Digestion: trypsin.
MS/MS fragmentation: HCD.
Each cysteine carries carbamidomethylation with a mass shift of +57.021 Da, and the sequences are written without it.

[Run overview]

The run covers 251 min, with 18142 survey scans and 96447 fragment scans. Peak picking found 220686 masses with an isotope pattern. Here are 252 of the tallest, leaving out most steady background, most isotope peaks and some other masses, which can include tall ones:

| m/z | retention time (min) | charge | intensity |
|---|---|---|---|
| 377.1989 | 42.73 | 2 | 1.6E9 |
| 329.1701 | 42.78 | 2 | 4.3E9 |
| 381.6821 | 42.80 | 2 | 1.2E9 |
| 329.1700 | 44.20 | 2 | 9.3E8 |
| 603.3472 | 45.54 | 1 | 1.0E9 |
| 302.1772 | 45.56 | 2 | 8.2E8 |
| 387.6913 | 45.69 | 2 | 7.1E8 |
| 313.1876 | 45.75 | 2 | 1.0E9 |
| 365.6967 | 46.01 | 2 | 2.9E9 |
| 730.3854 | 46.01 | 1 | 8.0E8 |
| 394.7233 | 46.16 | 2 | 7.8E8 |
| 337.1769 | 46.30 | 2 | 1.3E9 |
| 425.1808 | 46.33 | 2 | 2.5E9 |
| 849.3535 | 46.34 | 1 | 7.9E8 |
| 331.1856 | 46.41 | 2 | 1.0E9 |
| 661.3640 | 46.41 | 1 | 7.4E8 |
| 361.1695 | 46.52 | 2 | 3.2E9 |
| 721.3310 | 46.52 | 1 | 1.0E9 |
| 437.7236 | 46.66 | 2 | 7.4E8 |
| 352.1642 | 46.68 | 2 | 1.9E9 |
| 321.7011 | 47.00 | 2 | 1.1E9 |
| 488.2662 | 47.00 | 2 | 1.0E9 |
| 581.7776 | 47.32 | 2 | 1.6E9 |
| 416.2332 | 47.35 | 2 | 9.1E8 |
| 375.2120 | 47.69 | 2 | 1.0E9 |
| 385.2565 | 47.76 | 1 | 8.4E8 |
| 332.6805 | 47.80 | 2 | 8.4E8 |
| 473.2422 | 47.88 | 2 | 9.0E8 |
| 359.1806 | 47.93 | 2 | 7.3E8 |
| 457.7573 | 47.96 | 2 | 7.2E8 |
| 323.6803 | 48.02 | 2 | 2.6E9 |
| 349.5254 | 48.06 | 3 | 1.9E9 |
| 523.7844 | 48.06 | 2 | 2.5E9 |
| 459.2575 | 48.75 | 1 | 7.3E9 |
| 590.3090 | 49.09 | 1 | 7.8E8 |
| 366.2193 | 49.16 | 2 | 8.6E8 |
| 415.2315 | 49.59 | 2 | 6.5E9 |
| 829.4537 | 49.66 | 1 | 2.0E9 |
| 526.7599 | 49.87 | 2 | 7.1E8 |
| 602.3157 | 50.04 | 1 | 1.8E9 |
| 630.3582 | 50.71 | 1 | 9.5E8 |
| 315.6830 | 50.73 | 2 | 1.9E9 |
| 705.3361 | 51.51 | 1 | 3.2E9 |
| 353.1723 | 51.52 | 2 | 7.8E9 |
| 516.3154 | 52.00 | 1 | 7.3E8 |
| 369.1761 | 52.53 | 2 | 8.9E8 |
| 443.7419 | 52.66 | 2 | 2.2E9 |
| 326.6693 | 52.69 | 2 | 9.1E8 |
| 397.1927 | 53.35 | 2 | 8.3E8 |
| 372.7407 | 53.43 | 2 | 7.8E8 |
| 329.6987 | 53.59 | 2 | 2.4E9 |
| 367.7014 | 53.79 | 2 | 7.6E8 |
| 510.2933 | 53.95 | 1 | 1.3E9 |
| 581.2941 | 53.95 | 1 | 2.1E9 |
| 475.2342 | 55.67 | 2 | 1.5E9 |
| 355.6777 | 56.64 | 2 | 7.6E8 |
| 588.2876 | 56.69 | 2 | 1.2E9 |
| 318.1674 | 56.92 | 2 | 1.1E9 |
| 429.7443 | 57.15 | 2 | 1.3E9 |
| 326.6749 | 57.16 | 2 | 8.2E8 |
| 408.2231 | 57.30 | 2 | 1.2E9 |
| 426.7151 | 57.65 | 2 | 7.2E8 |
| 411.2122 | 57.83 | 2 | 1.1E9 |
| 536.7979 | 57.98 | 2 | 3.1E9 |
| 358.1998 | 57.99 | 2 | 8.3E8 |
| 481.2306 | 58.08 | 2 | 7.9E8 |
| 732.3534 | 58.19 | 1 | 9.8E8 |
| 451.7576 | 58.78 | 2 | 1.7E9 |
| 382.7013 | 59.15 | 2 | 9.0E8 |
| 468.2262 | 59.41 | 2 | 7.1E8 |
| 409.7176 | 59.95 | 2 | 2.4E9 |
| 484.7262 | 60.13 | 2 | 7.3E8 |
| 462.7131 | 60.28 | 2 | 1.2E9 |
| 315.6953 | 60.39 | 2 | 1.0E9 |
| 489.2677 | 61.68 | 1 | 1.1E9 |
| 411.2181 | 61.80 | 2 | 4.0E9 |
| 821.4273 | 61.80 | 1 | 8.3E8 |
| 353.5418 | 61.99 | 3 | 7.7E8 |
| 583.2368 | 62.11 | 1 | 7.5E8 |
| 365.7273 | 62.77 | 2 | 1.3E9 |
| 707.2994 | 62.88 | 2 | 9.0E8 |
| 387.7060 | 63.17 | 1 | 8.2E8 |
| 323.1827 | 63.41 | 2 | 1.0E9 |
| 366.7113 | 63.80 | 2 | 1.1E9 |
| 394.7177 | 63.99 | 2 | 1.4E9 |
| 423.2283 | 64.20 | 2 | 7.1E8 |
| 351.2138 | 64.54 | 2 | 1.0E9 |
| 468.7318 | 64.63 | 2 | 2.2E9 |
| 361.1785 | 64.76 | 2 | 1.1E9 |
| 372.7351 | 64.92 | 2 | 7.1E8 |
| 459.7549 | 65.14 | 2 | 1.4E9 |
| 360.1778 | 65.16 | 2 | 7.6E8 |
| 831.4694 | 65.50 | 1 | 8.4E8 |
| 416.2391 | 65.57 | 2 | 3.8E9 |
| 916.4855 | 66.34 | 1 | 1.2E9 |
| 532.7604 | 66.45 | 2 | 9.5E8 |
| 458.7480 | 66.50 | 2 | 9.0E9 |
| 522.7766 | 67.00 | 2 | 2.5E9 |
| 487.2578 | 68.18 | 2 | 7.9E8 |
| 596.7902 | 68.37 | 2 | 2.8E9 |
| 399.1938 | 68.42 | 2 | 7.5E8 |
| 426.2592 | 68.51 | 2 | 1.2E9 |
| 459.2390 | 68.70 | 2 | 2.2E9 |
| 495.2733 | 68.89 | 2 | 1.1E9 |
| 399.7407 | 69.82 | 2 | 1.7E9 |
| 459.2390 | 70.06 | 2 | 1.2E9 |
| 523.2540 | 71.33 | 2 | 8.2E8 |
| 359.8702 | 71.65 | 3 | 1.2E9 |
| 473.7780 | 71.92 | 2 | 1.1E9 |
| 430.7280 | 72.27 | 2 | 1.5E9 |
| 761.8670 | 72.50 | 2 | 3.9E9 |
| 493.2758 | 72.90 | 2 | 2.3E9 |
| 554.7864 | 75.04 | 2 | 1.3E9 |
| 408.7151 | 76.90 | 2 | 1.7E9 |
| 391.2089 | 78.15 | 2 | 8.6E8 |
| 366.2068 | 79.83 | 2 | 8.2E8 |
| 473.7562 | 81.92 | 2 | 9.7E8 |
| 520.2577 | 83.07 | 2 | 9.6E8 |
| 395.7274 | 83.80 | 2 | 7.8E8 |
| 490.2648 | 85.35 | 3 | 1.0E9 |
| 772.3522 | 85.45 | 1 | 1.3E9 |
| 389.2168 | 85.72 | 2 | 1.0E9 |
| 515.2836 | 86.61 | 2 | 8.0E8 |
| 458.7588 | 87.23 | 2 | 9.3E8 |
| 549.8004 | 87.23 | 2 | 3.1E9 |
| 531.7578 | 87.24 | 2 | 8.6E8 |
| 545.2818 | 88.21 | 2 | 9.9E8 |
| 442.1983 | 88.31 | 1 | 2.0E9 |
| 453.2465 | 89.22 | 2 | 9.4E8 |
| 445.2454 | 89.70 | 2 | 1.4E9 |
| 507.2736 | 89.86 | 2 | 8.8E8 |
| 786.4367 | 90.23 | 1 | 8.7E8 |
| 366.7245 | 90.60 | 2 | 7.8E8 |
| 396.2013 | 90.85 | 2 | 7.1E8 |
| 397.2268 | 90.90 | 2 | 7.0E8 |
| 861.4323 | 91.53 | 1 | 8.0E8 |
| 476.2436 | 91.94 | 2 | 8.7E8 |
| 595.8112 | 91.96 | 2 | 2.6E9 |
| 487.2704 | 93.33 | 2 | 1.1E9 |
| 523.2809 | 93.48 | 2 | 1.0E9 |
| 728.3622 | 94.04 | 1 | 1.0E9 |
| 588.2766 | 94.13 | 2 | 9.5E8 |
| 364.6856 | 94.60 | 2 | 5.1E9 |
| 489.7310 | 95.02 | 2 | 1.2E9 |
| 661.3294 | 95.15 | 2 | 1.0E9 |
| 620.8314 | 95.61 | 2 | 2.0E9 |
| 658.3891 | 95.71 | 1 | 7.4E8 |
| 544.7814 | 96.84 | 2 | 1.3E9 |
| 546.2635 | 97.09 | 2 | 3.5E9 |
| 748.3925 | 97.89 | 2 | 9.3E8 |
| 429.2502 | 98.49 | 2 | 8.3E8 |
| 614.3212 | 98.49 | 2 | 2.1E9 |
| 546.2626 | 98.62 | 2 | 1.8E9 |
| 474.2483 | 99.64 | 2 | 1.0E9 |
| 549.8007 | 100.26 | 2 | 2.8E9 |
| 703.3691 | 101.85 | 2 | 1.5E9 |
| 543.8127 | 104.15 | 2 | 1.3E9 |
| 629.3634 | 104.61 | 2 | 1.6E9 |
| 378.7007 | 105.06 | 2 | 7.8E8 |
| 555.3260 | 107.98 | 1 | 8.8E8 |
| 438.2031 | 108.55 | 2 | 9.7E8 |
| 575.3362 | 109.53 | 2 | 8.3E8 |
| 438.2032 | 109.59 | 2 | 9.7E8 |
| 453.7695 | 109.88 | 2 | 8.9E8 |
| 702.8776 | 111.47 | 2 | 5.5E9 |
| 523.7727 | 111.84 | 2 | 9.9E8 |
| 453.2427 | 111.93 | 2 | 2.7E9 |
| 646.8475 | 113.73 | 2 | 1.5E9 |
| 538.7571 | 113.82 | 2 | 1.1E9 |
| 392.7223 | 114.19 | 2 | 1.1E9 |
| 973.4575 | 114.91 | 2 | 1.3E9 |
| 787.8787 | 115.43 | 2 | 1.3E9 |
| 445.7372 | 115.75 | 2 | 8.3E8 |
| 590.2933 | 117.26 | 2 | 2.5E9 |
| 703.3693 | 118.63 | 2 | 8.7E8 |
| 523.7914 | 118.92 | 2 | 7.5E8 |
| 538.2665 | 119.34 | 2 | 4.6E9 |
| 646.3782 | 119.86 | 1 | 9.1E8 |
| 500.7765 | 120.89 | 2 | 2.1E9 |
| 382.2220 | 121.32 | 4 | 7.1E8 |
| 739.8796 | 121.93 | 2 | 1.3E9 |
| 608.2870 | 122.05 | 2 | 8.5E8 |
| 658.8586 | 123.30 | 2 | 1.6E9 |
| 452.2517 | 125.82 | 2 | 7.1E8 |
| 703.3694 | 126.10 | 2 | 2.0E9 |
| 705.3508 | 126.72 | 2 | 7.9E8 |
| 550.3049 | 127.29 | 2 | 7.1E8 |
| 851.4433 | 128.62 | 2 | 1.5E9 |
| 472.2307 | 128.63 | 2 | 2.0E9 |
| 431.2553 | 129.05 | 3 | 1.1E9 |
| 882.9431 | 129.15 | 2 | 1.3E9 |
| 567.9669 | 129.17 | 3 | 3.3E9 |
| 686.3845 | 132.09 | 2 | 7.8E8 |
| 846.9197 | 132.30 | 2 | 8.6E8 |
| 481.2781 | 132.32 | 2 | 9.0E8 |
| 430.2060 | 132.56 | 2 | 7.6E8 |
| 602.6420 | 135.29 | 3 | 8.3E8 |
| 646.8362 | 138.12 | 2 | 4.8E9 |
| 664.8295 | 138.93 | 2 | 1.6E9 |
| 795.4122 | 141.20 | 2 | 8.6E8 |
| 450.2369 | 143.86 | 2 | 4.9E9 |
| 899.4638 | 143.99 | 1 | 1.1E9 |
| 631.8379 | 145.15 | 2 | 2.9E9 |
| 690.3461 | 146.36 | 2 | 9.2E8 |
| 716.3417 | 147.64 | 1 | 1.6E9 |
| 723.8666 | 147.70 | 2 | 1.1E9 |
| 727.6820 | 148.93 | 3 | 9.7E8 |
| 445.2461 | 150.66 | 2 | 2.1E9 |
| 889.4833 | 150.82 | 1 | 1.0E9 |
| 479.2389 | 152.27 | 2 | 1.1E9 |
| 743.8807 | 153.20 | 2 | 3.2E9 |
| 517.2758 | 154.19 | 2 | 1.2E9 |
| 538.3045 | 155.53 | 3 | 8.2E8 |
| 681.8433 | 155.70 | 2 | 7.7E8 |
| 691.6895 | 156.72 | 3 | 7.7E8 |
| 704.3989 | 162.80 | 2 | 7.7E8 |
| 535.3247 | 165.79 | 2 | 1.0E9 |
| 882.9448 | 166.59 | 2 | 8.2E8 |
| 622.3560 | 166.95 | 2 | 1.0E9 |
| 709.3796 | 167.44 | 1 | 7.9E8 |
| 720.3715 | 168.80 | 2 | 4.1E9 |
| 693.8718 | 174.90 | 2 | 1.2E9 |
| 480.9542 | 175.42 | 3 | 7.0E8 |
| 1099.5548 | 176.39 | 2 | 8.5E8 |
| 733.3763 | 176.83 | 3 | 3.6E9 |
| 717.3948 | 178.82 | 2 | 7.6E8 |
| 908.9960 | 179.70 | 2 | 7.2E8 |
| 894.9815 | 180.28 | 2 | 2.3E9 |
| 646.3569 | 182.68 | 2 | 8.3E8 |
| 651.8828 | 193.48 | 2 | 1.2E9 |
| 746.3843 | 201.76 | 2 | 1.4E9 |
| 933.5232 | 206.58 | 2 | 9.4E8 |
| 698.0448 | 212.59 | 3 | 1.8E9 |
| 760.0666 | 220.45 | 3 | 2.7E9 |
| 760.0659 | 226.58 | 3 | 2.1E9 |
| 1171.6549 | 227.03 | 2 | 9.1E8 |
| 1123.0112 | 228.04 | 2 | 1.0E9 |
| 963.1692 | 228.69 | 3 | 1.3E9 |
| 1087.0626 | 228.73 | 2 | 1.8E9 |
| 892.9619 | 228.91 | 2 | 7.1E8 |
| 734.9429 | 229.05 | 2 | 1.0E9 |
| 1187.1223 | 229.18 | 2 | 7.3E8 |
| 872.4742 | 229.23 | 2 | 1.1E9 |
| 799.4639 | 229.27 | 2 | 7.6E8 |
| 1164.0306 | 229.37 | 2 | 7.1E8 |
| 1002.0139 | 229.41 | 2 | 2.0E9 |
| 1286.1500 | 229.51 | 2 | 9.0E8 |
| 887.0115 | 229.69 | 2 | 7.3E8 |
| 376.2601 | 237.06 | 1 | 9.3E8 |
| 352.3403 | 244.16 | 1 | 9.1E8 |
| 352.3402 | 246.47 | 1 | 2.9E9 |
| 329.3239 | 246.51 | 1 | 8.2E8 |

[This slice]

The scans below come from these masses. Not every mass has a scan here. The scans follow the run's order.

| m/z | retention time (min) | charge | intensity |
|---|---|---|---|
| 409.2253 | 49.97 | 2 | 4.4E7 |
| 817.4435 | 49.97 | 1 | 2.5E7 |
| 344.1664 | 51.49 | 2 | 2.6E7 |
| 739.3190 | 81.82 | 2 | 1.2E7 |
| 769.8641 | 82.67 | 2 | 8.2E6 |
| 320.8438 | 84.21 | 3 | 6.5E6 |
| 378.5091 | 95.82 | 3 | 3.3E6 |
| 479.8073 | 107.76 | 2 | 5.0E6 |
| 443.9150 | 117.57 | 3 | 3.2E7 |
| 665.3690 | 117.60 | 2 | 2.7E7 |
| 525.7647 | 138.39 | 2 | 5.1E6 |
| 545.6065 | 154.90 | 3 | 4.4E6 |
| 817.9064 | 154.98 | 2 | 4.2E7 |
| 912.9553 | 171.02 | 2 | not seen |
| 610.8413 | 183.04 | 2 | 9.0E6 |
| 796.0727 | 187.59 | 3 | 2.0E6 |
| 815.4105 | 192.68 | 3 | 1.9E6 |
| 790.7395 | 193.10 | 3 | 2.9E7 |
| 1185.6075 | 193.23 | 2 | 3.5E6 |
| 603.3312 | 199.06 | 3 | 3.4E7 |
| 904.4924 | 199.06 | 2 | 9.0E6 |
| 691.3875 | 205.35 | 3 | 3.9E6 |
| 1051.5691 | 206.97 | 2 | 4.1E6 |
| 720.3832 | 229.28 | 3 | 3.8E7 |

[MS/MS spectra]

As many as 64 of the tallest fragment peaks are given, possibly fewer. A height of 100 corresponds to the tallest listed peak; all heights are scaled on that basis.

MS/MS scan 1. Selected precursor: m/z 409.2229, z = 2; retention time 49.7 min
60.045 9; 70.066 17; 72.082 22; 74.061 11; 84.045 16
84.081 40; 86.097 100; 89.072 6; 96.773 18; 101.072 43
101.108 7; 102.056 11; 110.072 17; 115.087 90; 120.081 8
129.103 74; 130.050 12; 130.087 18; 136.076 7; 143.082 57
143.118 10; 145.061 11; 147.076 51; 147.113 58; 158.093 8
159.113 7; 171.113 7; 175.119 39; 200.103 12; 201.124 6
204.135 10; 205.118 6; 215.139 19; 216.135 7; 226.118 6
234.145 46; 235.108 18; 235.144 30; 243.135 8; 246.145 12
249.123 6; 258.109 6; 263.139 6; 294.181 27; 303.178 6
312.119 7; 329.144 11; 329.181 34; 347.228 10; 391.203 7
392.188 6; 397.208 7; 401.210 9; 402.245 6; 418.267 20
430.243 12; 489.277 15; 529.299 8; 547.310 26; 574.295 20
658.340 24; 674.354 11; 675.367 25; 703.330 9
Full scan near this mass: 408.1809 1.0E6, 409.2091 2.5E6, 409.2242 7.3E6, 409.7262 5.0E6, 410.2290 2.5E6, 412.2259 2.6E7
Identified fragments: 147.113 = y1, 234.145 = y2, 347.228 = y3, 418.267 = y4, 547.310 = y5, 675.367 = y6, 143.082 = b2, 129.103 = y1-H2O, 130.087 = y1-NH3, 216.135 = y2-H2O, 201.124 = y4-NH3 2+, 529.299 = y5-H2O, 658.340 = y6-NH3, 329.181 = y6-H2O 2+, 115.087 = a2, 200.103 = internal-AQ, 258.109 = internal-QE, 329.144 = internal-AQE, 60.045 = Imm-S, 84.045 = Imm-E-H2O, 84.081 = Imm-K-NH3, 86.097 = Imm-L/I, 101.072 = Imm-Q, 101.108 = Imm-K, 102.056 = Imm-E
Putative IDs:
1) AAQEAISK: 0.90

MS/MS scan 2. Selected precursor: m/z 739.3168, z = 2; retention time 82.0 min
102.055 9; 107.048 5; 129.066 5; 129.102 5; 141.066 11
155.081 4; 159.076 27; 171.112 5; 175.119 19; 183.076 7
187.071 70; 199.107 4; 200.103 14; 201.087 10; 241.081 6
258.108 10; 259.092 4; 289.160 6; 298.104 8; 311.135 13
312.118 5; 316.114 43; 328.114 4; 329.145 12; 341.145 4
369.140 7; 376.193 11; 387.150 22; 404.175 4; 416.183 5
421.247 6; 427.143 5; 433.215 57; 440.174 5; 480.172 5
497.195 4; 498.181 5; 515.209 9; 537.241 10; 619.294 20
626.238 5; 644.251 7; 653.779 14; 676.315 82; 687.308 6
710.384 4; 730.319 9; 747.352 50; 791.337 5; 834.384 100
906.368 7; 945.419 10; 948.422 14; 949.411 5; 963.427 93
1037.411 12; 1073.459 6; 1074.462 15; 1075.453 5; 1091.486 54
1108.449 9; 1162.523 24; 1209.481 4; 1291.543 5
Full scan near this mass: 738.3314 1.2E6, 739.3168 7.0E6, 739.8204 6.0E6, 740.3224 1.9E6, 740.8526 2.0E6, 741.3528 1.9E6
Identified fragments: 175.119 = y1, 289.160 = y2, 376.193 = y3, 433.215 = y4, 619.294 = y5, 676.315 = y6, 747.352 = y7, 834.384 = y8, 963.427 = y9, 1091.486 = y10, 1162.523 = y11, 187.071 = b2, 316.114 = b3, 387.150 = b4, 515.209 = b5, 644.251 = b6, 945.419 = y9-H2O, 1074.462 = y10-NH3, 537.241 = y10-H2O 2+, 298.104 = b3-H2O, 369.140 = b4-H2O, 497.195 = b5-H2O, 498.181 = b5-NH3, 626.238 = b6-H2O, 159.076 = a2, 730.319 = precursor-H2O 2+, 129.066 = internal-AG, 183.076 = internal-EA-H2O, 200.103 = internal-AQ, 201.087 = internal-EA, 241.081 = internal-EE-H2O, 258.108 = internal-QE, 259.092 = internal-EE, 311.135 = internal-EAQ-H2O, 329.145 = internal-EAQ, 102.055 = Imm-E
Putative IDs:
1) GEEAQESAGWGSNR: 0.99

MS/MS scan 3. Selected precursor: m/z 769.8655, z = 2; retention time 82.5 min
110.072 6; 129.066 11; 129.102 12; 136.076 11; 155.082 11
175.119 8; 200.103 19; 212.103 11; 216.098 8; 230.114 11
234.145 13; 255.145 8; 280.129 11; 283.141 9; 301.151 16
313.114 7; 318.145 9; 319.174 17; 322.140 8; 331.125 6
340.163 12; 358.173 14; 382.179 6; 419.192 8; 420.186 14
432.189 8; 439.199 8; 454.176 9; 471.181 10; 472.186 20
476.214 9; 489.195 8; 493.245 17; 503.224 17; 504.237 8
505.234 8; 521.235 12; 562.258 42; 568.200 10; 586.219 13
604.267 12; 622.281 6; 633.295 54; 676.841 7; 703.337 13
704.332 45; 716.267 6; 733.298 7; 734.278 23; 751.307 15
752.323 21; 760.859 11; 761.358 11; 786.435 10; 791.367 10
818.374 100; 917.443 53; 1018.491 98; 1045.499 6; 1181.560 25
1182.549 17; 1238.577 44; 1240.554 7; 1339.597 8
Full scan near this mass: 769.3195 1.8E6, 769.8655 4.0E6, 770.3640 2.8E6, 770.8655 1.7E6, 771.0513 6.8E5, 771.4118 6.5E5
Identified fragments: 175.119 = y1, 319.174 = y3, 505.234 = y5, 562.258 = y6, 633.295 = y7, 704.332 = y8, 818.374 = y9, 917.443 = y10, 1018.491 = y11, 1181.560 = y12, 1238.577 = y13, 129.066 = b2, 200.103 = b3, 301.151 = b4, 358.173 = b5, 521.235 = b6, 622.281 = b7, 283.141 = b4-H2O, 340.163 = b5-H2O, 503.224 = b6-H2O, 604.267 = b7-H2O, 703.337 = b8-H2O, 760.859 = precursor-H2O 2+, 212.103 = internal-GAT-H2O, 230.114 = internal-GAT, 322.140 = internal-TGY, 331.125 = internal-GEGS, 136.076 = Imm-Y, 761.358 = precursor-H2O 2+ 13C
Putative IDs:
1) AGATGYTVNAAGGEGSR: 0.99

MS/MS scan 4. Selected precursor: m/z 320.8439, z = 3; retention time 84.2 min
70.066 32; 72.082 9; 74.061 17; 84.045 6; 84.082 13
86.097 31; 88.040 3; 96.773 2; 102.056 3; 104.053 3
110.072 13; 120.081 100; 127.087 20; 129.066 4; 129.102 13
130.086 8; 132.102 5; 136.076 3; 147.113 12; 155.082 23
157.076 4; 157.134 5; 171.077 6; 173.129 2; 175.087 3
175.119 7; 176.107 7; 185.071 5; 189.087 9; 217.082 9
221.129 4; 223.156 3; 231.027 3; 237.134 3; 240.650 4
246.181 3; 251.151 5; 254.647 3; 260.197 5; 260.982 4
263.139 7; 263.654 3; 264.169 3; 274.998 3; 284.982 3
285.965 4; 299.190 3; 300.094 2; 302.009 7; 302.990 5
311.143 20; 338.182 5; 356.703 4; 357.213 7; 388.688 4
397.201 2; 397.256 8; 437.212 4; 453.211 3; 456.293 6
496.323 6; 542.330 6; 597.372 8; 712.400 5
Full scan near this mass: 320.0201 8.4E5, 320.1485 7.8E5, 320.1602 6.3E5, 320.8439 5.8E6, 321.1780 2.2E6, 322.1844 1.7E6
Identified fragments: 147.113 = y1, 74.061 = y1 2+, 260.197 = y2, 397.256 = y3, 496.323 = y4, 597.372 = y5, 299.190 = y5 2+, 712.400 = y6, 356.703 = y6 2+, 129.102 = y1-H2O, 130.086 = y1-NH3, 221.129 = a2, 189.087 = internal-TD-CO, 217.082 = internal-TD, 223.156 = internal-HI-CO, 237.134 = internal-VH, 251.151 = internal-HI, 338.182 = internal-TVH, 453.211 = internal-DTVH, 72.082 = Imm-V, 84.082 = Imm-K-NH3, 86.097 = Imm-L/I, 88.040 = Imm-D, 110.072 = Imm-H, 120.081 = Imm-F
Putative IDs:
1) FTDTVHIK: 0.99

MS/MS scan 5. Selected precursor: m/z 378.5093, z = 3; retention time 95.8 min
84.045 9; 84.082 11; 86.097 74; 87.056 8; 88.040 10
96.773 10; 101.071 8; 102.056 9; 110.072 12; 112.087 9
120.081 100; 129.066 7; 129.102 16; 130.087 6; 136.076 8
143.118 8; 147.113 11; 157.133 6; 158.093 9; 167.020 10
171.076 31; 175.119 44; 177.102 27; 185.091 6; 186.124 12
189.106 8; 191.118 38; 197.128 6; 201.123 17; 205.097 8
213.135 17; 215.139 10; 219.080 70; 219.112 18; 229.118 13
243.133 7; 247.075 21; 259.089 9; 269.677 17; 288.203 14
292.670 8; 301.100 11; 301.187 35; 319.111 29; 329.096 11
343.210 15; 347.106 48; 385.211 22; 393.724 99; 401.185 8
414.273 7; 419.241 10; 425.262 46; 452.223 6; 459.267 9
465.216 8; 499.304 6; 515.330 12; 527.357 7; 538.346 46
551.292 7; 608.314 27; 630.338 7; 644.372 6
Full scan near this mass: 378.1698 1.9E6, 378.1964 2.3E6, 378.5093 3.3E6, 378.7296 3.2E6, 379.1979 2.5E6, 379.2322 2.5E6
Identified fragments: none made
Putative IDs: no peptide assigned

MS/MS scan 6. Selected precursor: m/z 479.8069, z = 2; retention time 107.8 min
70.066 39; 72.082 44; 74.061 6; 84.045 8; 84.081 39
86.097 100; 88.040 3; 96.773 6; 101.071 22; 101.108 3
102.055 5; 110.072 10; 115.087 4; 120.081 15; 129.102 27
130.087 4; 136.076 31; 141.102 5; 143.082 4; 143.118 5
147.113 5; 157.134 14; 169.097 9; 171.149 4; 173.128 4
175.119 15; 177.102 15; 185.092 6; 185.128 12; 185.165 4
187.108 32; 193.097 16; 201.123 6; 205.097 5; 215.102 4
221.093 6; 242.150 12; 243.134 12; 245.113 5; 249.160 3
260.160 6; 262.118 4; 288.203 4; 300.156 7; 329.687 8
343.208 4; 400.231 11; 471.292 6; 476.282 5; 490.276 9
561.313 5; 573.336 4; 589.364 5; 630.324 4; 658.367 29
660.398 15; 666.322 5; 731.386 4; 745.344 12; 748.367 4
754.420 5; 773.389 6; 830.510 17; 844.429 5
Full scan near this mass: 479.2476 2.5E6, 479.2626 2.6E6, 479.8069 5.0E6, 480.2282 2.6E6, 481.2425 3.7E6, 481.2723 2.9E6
Identified fragments: 175.119 = y1, 476.282 = y4, 589.364 = y5, 660.398 = y6, 830.510 = y8, 169.097 = b2-NH3, 101.108 = a1, 471.292 = precursor-NH3 2+, 242.150 = internal-GIA, 74.061 = Imm-T, 84.081 = Imm-K-NH3, 86.097 = Imm-L/I
Putative IDs:
1) KGIALSLTR: 0.85

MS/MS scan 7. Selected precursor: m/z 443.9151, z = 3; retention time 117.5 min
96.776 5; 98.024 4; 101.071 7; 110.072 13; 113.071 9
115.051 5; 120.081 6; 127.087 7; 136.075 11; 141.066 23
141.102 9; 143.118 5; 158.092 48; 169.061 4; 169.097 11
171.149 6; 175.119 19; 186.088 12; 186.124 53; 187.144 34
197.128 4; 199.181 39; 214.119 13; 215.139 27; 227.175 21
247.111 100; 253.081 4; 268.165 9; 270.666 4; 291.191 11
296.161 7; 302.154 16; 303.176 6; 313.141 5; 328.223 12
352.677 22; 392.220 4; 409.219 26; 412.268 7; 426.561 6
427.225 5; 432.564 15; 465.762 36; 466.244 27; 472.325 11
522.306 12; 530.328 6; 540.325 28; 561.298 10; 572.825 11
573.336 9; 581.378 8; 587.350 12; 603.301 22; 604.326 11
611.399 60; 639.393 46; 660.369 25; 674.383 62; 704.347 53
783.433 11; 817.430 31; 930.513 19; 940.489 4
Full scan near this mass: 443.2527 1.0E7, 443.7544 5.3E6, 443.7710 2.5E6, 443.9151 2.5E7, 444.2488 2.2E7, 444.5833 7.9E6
Identified fragments: 175.119 = y1, 303.176 = y2, 466.244 = y3, 603.301 = y4, 302.154 = y4 2+, 704.347 = y5, 352.677 = y5 2+, 817.430 = y6, 409.219 = y6 2+, 930.513 = y7, 465.762 = y7 2+, 522.306 = y8 2+, 572.825 = y9 2+, 186.088 = b2, 169.061 = b2-NH3, 158.092 = a2, 328.223 = internal-TLL, 101.071 = Imm-Q, 110.072 = Imm-H, 136.075 = Imm-Y
Putative IDs:
1) NATLLITHYQR: 0.98

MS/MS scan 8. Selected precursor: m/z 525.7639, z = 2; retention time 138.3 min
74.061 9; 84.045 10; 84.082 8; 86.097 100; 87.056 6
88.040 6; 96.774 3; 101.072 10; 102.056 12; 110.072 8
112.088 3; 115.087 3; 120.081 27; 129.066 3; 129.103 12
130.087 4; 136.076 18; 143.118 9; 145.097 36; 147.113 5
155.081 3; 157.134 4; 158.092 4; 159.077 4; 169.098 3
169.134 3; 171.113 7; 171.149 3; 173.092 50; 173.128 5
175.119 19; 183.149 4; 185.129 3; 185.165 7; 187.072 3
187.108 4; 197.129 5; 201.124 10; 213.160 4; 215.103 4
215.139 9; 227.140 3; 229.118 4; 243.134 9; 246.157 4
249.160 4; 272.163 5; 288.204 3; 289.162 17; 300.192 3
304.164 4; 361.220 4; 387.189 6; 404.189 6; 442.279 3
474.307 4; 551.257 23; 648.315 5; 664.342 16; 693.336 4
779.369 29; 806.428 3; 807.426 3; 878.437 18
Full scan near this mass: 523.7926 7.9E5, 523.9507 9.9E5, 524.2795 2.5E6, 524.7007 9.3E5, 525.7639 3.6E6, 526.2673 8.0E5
Identified fragments: 175.119 = y1, 289.162 = y3, 404.189 = y4, 551.257 = y5, 664.342 = y6, 779.369 = y7, 878.437 = y8, 173.092 = b2, 272.163 = b3, 387.189 = b4, 158.092 = y1-NH3, 155.081 = b2-H2O, 74.061 = a1, 145.097 = a2, 143.118 = internal-AV-CO, 171.113 = internal-AV, 187.108 = internal-VD-CO, 201.124 = internal-DI-CO, 215.103 = internal-VD, 229.118 = internal-DI, 86.097 = Imm-L/I, 88.040 = Imm-D, 112.088 = Imm-R-NH3, 120.081 = Imm-F
Putative IDs:
1) TAVDIFDGGR: 0.99

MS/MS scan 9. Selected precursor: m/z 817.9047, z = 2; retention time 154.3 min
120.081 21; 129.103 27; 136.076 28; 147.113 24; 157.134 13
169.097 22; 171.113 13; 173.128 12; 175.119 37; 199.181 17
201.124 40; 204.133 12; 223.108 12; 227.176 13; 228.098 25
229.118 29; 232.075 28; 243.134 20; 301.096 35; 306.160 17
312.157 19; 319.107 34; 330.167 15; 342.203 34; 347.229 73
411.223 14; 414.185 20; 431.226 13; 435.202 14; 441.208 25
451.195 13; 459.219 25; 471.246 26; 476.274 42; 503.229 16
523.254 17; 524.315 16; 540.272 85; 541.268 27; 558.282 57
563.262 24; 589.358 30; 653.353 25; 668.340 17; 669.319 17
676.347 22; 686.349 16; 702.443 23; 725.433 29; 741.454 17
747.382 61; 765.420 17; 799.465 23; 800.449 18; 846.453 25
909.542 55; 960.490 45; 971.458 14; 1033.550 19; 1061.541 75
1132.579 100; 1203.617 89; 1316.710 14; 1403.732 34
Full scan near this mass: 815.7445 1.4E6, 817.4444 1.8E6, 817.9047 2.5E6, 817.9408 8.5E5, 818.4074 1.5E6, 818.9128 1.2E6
Identified fragments: 175.119 = y1, 306.160 = y2, 435.202 = y3, 563.262 = y4, 676.347 = y5, 747.382 = y6, 846.453 = y7, 960.490 = y8, 1061.541 = y9, 1132.579 = y10, 1203.617 = y11, 1316.710 = y12, 1403.732 = y13, 232.075 = b2, 319.107 = b3, 503.229 = b5, 558.282 = y10-NH3 2+, 301.096 = b3-H2O, 414.185 = b4-H2O, 171.113 = internal-VA, 173.128 = internal-SL-CO, 201.124 = internal-SL
Putative IDs:
1) ACSLAATNVALQEMR: 0.99

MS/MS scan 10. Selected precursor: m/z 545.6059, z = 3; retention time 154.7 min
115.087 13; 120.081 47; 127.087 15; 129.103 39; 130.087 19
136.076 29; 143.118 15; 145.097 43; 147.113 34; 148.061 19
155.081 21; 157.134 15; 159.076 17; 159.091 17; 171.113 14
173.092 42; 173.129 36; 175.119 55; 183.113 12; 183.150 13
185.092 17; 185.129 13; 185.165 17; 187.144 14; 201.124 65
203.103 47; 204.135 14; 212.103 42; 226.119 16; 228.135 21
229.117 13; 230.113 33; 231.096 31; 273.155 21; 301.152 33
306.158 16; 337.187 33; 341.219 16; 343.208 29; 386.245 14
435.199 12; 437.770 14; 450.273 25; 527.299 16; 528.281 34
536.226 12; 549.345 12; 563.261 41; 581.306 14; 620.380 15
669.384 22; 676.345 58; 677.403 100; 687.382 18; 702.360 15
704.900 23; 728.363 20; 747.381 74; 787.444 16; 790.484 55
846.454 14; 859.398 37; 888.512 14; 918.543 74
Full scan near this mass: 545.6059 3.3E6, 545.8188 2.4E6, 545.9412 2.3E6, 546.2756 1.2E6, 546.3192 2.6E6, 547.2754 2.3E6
The same neutral mass as scan 9, at another charge and at about the same time. Recurring here: scan 9's y1, y2, y3, y4, y5, y6 and y7.
Identified fragments: 175.119 = y1, 306.158 = y2, 435.199 = y3, 563.261 = y4, 676.345 = y5, 747.381 = y6, 846.454 = y7, 702.360 = y13 2+
Putative IDs:
1) ACSLAATNVALQEMR: 0.99

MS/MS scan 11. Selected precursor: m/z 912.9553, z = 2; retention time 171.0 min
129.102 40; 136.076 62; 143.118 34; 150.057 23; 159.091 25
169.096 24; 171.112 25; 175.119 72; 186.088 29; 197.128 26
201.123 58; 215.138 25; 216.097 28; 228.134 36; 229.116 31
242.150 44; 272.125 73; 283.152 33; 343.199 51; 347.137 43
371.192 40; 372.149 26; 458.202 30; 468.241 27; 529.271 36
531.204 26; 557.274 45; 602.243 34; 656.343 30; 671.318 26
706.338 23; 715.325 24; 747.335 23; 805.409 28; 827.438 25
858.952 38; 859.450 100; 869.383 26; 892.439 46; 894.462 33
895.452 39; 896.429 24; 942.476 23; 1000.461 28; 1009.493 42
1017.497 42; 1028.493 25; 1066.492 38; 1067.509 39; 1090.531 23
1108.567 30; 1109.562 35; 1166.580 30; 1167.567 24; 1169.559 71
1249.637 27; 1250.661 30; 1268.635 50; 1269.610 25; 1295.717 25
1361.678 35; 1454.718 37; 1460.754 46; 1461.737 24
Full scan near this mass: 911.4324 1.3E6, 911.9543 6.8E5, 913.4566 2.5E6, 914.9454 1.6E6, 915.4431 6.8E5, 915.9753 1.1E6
Identified fragments: 150.057 = y1, 1169.559 = y11, 1268.635 = y12, 1454.718 = y13, 272.125 = b3, 371.192 = b4, 557.274 = b5, 656.343 = b6, 1066.492 = b10, 1361.678 = b13, 1460.754 = b14, 347.137 = y3-H2O, 129.102 = a2, 343.199 = a4, 458.202 = internal-GDVW, 159.091 = Imm-W
Putative IDs:
1) VGDVWVGSEHPVVVQSM: 0.99

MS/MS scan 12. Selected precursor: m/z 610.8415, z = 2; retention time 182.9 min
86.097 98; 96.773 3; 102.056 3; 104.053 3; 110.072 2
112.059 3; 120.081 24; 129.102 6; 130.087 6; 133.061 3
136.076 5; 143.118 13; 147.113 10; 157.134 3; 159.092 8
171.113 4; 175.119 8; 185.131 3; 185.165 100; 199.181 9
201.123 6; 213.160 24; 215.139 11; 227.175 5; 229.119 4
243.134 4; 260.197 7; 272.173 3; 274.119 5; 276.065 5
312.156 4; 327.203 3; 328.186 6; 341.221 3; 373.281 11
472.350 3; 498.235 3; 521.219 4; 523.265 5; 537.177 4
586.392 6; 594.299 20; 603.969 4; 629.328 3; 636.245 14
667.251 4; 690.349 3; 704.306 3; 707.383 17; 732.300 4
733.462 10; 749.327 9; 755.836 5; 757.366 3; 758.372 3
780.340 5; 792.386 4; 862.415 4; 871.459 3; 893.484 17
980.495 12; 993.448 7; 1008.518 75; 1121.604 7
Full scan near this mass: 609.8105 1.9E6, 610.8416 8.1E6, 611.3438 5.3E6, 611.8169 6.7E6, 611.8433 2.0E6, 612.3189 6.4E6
Identified fragments: 147.113 = y1, 260.197 = y2, 373.281 = y3, 472.350 = y4, 586.392 = y5, 733.462 = y6, 893.484 = y7, 1008.518 = y8, 1121.604 = y9, 213.160 = b2, 328.186 = b3, 749.327 = b6, 129.102 = y1-H2O, 130.087 = y1-NH3, 732.300 = b6-NH3, 185.165 = a2, 199.181 = internal-LL-CO, 201.123 = internal-ID-CO, 227.175 = internal-LL, 229.119 = internal-ID, 276.065 = internal-DC, 327.203 = internal-NVL, 521.219 = internal-CFNV, 537.177 = internal-DCFN, 86.097 = Imm-L/I, 120.081 = Imm-F
Putative IDs:
1) VIDCFNVLLK: 0.99

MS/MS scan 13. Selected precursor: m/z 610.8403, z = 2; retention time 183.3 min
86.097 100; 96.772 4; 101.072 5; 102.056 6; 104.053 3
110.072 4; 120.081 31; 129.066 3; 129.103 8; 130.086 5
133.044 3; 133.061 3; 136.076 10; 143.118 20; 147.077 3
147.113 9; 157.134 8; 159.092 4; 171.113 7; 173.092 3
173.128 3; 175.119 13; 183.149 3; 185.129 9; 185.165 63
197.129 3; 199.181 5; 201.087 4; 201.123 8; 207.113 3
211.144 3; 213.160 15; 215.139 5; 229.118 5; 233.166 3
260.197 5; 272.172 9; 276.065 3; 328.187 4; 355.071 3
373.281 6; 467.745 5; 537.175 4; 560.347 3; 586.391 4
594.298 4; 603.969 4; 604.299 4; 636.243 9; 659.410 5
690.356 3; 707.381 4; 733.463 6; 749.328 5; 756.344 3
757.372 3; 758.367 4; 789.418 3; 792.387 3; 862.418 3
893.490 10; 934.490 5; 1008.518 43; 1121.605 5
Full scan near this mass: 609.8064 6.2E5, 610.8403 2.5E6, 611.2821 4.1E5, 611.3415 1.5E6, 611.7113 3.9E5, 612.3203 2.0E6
The same precursor as scan 12 and at about the same time. Shared peaks include that scan's y1, y2, y3, y5, y6, y7, y8 and y9.
Identified fragments: 147.113 = y1, 260.197 = y2, 373.281 = y3, 586.391 = y5, 733.463 = y6, 893.490 = y7, 1008.518 = y8, 1121.605 = y9, 213.160 = b2, 328.187 = b3, 749.328 = b6, 129.103 = y1-H2O, 130.086 = y1-NH3, 185.165 = a2, 201.123 = internal-ID-CO, 229.118 = internal-ID, 276.065 = internal-DC, 537.175 = internal-DCFN, 86.097 = Imm-L/I, 120.081 = Imm-F, 133.044 = Imm-C(cam)
Putative IDs:
1) VIDCFNVLLK: 0.99

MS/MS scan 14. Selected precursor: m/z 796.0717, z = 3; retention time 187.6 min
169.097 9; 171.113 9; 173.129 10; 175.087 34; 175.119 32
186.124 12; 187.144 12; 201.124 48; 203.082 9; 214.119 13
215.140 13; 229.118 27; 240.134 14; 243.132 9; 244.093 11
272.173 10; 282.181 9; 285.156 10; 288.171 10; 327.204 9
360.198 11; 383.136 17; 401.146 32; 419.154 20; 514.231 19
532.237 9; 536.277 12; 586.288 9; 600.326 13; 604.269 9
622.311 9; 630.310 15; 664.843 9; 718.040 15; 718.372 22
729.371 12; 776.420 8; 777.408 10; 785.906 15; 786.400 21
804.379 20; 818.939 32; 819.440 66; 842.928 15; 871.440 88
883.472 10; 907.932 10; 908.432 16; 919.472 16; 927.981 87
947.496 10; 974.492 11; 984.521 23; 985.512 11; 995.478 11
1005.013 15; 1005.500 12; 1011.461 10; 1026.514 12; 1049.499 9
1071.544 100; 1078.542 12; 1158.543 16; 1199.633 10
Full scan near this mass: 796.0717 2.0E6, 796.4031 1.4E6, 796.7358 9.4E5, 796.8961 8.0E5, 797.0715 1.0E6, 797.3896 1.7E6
Identified fragments: 175.119 = y1, 360.198 = y3, 604.269 = y5, 804.379 = y7, 974.492 = y9, 1071.544 = y10, 536.277 = y10 2+, 1199.633 = y11, 600.326 = y11 2+, 664.843 = y12 2+, 729.371 = y13 2+, 785.906 = y14 2+, 842.928 = y15 2+, 871.440 = y16 2+, 927.981 = y17 2+, 984.521 = y18 2+, 419.154 = b3, 532.237 = b4, 919.472 = y17-NH3 2+, 401.146 = b3-H2O, 514.231 = b4-H2O, 171.113 = internal-LG, 173.129 = internal-LS-CO, 201.124 = internal-LS, 215.140 = internal-LE-CO, 243.132 = internal-LE, 285.156 = internal-LGN
Putative IDs:
1) ESW(+15.99)ILGNLEEKPGLSIEDNAR: 0.70

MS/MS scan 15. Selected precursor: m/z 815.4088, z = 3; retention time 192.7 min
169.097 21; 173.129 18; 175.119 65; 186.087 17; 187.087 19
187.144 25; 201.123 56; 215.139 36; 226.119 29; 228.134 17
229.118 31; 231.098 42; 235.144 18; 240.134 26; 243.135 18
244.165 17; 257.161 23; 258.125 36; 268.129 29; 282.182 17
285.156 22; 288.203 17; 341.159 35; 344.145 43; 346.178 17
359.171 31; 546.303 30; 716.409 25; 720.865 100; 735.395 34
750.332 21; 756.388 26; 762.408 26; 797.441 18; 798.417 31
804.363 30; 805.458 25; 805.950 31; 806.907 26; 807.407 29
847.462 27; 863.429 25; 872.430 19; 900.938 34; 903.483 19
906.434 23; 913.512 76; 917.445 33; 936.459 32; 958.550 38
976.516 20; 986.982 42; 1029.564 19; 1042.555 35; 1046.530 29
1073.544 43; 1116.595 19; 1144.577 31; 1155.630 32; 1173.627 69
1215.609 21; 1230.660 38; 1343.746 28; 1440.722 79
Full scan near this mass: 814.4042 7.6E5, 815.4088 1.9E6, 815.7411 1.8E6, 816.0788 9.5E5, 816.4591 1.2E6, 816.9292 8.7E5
Identified fragments: 175.119 = y1, 226.119 = y3 2+, 804.363 = y6, 917.445 = y7, 1073.544 = y9, 1144.577 = y10, 1215.609 = y11, 1440.722 = y13, 720.865 = y13 2+, 756.388 = y14 2+, 806.907 = y15 2+, 872.430 = y16 2+, 900.938 = y17 2+, 936.459 = y18 2+, 986.982 = y19 2+, 258.125 = b2, 359.171 = b3, 863.429 = y16-H2O 2+, 341.159 = b3-H2O, 228.134 = internal-AGV, 807.407 = y15 2+ 13C
Putative IDs:
1) AWTITAGMTAPQAAGVIHTDFER: 0.99

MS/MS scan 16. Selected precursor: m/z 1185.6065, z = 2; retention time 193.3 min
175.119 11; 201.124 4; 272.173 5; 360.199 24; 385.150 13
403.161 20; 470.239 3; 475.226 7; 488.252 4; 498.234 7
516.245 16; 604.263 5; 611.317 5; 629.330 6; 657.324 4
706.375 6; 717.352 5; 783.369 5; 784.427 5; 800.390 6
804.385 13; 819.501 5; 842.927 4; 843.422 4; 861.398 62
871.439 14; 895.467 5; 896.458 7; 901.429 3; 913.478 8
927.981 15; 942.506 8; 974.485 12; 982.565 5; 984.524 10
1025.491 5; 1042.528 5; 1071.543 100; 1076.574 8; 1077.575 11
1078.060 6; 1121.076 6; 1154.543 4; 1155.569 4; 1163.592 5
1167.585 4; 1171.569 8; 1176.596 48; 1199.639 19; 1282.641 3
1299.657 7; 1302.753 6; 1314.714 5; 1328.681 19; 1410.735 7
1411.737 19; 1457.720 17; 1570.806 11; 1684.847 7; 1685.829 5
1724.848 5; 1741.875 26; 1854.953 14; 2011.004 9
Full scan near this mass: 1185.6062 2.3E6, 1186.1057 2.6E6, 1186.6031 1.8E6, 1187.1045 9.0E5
Identified fragments: 175.119 = y1, 360.199 = y3, 475.226 = y4, 604.263 = y5, 717.352 = y6, 804.385 = y7, 974.485 = y9, 1071.543 = y10, 1199.639 = y11, 1328.681 = y12, 1457.720 = y13, 1570.806 = y14, 1684.847 = y15, 842.927 = y15 2+, 1741.875 = y16, 871.439 = y16 2+, 1854.953 = y17, 927.981 = y17 2+, 984.524 = y18 2+, 1121.076 = y20 2+, 403.161 = b3, 516.245 = b4, 629.330 = b5, 800.390 = b7, 913.478 = b8, 1042.528 = b9, 1171.569 = b10, 1299.657 = b11, 2011.004 = b18, 1724.848 = y16-NH3, 385.150 = b3-H2O, 498.234 = b4-H2O, 611.317 = b5-H2O, 783.369 = b7-NH3, 895.467 = b8-H2O, 896.458 = b8-NH3, 1025.491 = b9-NH3, 1154.543 = b10-NH3, 1282.641 = b11-NH3, 488.252 = a4, 1176.596 = precursor-H2O 2+, 201.124 = internal-LS, 843.422 = y15 2+ 13C
Putative IDs:
1) ESWILGNLEEKPGLSIEDNAR: 0.99

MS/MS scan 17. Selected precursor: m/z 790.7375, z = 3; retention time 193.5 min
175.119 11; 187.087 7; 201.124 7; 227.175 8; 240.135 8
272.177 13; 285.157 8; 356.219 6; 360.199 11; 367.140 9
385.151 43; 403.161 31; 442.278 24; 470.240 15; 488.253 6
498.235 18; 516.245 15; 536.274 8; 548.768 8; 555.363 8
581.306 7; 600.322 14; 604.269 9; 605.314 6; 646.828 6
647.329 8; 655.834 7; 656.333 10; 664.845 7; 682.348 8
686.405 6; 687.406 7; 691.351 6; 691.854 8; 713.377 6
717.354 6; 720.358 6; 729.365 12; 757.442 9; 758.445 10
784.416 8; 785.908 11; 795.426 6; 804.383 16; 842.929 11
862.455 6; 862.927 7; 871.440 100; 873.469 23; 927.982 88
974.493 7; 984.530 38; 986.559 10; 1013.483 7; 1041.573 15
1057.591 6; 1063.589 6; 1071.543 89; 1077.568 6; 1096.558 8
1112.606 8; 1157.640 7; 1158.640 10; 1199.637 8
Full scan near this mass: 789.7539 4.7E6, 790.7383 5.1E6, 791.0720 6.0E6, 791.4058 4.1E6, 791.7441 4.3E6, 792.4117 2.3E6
The same neutral mass as scan 16, at another charge and at about the same time. The peaks in common include that scan's y7, y9, y10, y11, y15 2+, y16 2+, y17 2+ and y18 2+.
Identified fragments: 175.119 = y1, 360.199 = y3, 604.269 = y5, 717.354 = y6, 804.383 = y7, 974.493 = y9, 1071.543 = y10, 536.274 = y10 2+, 1199.637 = y11, 600.322 = y11 2+, 664.845 = y12 2+, 729.365 = y13 2+, 785.908 = y14 2+, 842.929 = y15 2+, 871.440 = y16 2+, 927.982 = y17 2+, 984.530 = y18 2+, 1077.568 = y19 2+, 403.161 = b3, 516.245 = b4, 655.834 = y12-H2O 2+, 656.333 = y12-NH3 2+, 720.358 = y13-H2O 2+, 862.927 = y16-NH3 2+, 385.151 = b3-H2O, 498.235 = b4-H2O, 488.253 = a4, 201.124 = internal-LS, 227.175 = internal-IL, 285.157 = internal-LGN
Putative IDs:
1) ESWILGNLEEKPGLSIEDNAR: 0.99

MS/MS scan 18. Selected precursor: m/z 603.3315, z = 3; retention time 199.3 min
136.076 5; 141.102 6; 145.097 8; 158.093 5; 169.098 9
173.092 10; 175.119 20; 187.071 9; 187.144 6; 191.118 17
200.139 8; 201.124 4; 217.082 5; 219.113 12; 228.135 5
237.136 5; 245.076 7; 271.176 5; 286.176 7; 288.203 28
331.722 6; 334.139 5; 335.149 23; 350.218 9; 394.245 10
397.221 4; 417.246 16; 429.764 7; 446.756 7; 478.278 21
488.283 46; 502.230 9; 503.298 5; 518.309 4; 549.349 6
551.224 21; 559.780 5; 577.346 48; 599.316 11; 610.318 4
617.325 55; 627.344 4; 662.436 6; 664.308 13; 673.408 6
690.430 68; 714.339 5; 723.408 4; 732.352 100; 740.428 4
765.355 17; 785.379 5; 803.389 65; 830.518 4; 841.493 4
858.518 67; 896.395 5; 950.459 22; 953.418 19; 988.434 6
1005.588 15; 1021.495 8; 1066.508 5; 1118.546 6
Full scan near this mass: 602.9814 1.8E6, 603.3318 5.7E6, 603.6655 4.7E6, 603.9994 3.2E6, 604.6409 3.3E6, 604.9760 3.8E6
Identified fragments: 175.119 = y1, 288.203 = y2, 417.246 = y3, 488.283 = y4, 617.325 = y5, 732.352 = y6, 803.389 = y7, 950.459 = y8, 1021.495 = y9, 1118.546 = y10, 559.780 = y10 2+, 228.135 = b2, 478.278 = b4, 577.346 = b5, 690.430 = b6, 394.245 = b7 2+, 858.518 = b8, 429.764 = b8 2+, 1005.588 = b9, 503.298 = b9 2+, 158.093 = y1-NH3, 271.176 = y2-NH3, 599.316 = y5-H2O, 714.339 = y6-H2O, 785.379 = y7-H2O, 673.408 = b6-NH3, 841.493 = b8-NH3, 200.139 = a2, 549.349 = a5, 662.436 = a6, 141.102 = internal-PA-CO, 169.098 = internal-PA, 187.071 = internal-AD, 191.118 = internal-AF-CO, 217.082 = internal-DE-CO, 219.113 = internal-AF, 237.136 = internal-HV, 245.076 = internal-DE, 334.139 = internal-FAD, 350.218 = internal-LHV, 502.230 = internal-PAFAD
Putative IDs:
1) NLLHVLPAFADEAELR: 0.99

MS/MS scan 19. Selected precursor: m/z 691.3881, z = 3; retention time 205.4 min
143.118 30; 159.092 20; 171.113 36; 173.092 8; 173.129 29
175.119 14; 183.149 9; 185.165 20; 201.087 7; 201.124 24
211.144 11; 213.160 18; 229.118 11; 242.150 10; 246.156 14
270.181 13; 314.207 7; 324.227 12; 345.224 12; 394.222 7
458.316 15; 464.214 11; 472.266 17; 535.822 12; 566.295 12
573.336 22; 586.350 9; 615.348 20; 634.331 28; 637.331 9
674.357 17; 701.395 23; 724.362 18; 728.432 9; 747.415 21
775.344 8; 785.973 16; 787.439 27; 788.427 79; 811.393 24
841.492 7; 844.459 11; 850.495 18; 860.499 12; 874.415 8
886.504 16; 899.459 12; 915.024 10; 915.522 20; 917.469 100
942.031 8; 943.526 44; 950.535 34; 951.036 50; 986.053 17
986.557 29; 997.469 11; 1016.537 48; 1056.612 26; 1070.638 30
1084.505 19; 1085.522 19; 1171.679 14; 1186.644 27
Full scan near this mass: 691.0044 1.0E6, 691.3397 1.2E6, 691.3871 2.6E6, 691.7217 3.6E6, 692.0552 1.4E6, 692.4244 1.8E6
Identified fragments: 175.119 = y1, 246.156 = y2, 345.224 = y3, 573.336 = y5, 701.395 = y6, 788.427 = y7, 917.469 = y8, 1016.537 = y9, 1186.644 = y11, 464.214 = b4, 674.357 = b6, 787.439 = b7, 394.222 = b7 2+, 886.504 = b8, 943.526 = b9, 472.266 = b9 2+, 1056.612 = b10, 899.459 = y8-H2O, 143.118 = internal-GI-CO, 171.113 = internal-GI, 183.149 = internal-PI-CO, 185.165 = internal-LV-CO, 201.124 = internal-VE-CO, 211.144 = internal-PI, 213.160 = internal-LV, 229.118 = internal-VE, 270.181 = internal-LVG, 324.227 = internal-PIL
Putative IDs:
1) YGKDPILVGIVESQDLVAR: 0.99

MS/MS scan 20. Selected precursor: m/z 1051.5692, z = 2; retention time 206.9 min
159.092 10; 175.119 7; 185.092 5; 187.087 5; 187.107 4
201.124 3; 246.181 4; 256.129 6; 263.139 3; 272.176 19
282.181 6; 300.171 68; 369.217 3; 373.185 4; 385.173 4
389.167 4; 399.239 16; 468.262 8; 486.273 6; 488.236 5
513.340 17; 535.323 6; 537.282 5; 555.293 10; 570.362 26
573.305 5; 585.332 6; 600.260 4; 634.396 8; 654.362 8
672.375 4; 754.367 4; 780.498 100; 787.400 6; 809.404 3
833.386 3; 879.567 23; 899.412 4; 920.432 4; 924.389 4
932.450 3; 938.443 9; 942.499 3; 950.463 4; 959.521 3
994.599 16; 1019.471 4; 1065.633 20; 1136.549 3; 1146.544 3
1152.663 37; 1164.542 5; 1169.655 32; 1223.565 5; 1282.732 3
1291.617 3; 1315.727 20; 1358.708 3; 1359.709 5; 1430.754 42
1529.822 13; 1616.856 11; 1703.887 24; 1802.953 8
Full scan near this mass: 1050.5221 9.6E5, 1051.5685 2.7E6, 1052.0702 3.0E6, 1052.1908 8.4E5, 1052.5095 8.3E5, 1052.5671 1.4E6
Identified fragments: 246.181 = y2, 513.340 = y5, 570.362 = y6, 780.498 = y8, 879.567 = y9, 994.599 = y10, 1065.633 = y11, 1152.663 = y12, 1315.727 = y13, 1430.754 = y14, 1529.822 = y15, 1616.856 = y16, 1703.887 = y17, 1802.953 = y18, 300.171 = b2, 399.239 = b3, 486.273 = b4, 573.305 = b5, 672.375 = b6, 787.400 = b7, 950.463 = b8, 1223.565 = b11, 468.262 = b4-H2O, 555.293 = b5-H2O, 654.362 = b6-H2O, 932.450 = b8-H2O, 272.176 = a2, 187.107 = internal-VS, 373.185 = internal-WVS, 389.167 = internal-SSVD, 535.323 = internal-PLGPGI, 159.092 = Imm-W
Putative IDs:
1) LWVSSVDYSADVPLGPGIVK: 0.99

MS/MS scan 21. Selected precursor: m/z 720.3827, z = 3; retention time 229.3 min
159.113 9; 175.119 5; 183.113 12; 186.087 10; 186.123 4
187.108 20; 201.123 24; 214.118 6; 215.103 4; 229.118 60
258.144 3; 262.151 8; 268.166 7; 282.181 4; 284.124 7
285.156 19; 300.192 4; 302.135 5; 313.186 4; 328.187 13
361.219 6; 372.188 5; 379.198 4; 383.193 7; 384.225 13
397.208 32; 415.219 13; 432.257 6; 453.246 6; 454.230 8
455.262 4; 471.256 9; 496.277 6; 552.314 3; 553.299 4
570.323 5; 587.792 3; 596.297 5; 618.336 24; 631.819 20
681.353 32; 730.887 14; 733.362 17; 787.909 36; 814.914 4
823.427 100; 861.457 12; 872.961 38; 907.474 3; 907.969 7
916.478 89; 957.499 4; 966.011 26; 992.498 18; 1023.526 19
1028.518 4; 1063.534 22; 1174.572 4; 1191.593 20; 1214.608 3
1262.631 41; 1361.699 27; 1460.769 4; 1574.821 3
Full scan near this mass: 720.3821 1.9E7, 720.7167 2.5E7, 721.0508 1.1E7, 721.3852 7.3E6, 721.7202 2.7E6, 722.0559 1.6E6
Identified fragments: 175.119 = y1, 733.362 = y6, 861.457 = y7, 992.498 = y8, 1063.534 = y9, 1191.593 = y10, 596.297 = y10 2+, 1262.631 = y11, 631.819 = y11 2+, 1361.699 = y12, 681.353 = y12 2+, 1460.769 = y13, 730.887 = y13 2+, 1574.821 = y14, 787.909 = y14 2+, 823.427 = y15 2+, 872.961 = y16 2+, 916.478 = y17 2+, 966.011 = y18 2+, 1023.526 = y19 2+, 229.118 = b2, 328.187 = b3, 415.219 = b4, 1174.572 = y10-NH3, 587.792 = y10-NH3 2+, 814.914 = y15-NH3 2+, 907.474 = y17-H2O 2+, 907.969 = y17-NH3 2+, 957.499 = y18-NH3 2+, 397.208 = b4-H2O, 496.277 = b5-H2O, 201.123 = a2, 300.192 = a3, 159.113 = internal-VS-CO, 186.087 = internal-AN, 186.123 = internal-NV-CO, 187.108 = internal-VS, 214.118 = internal-NV, 215.103 = internal-DV, 258.144 = internal-SVA, 284.124 = internal-DVS-H2O, 285.156 = internal-VAN, 302.135 = internal-DVS, 313.186 = internal-NVV, 372.188 = internal-SVAN, 384.225 = internal-VANV
Putative IDs:
1) LDVSVANVVAQAMKE(+14.02)WATGR: 0.80

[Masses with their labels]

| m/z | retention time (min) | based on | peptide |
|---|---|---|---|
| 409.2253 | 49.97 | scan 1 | AAQEAISK |
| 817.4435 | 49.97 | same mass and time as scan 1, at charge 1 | AAQEAISK |
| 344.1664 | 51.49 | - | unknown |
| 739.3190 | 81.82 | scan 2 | GEEAQESAGWGSNR |
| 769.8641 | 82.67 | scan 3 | AGATGYTVNAAGGEGSR |
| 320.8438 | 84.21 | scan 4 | FTDTVHIK |
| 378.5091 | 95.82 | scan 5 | unknown |
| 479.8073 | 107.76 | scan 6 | KGIALSLTR |
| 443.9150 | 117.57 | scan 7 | NATLLITHYQR |
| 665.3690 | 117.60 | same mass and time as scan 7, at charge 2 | NATLLITHYQR |
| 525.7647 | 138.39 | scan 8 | TAVDIFDGGR |
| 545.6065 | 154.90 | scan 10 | ACSLAATNVALQEMR |
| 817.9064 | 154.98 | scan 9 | ACSLAATNVALQEMR |
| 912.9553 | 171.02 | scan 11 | VGDVWVGSEHPVVVQSM |
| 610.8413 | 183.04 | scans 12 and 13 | VIDCFNVLLK |
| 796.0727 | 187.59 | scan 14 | ESW(+15.99)ILGNLEEKPGLSIEDNAR (uncertain) |
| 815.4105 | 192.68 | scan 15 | AWTITAGMTAPQAAGVIHTDFER |
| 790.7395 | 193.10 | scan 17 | ESWILGNLEEKPGLSIEDNAR |
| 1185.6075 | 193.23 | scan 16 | ESWILGNLEEKPGLSIEDNAR |
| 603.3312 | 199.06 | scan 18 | NLLHVLPAFADEAELR |
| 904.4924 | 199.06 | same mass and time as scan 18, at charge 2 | NLLHVLPAFADEAELR |
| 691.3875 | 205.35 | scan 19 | YGKDPILVGIVESQDLVAR |
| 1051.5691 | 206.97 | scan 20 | LWVSSVDYSADVPLGPGIVK |
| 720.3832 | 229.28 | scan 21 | LDVSVANVVAQAMKE(+14.02)WATGR (uncertain) |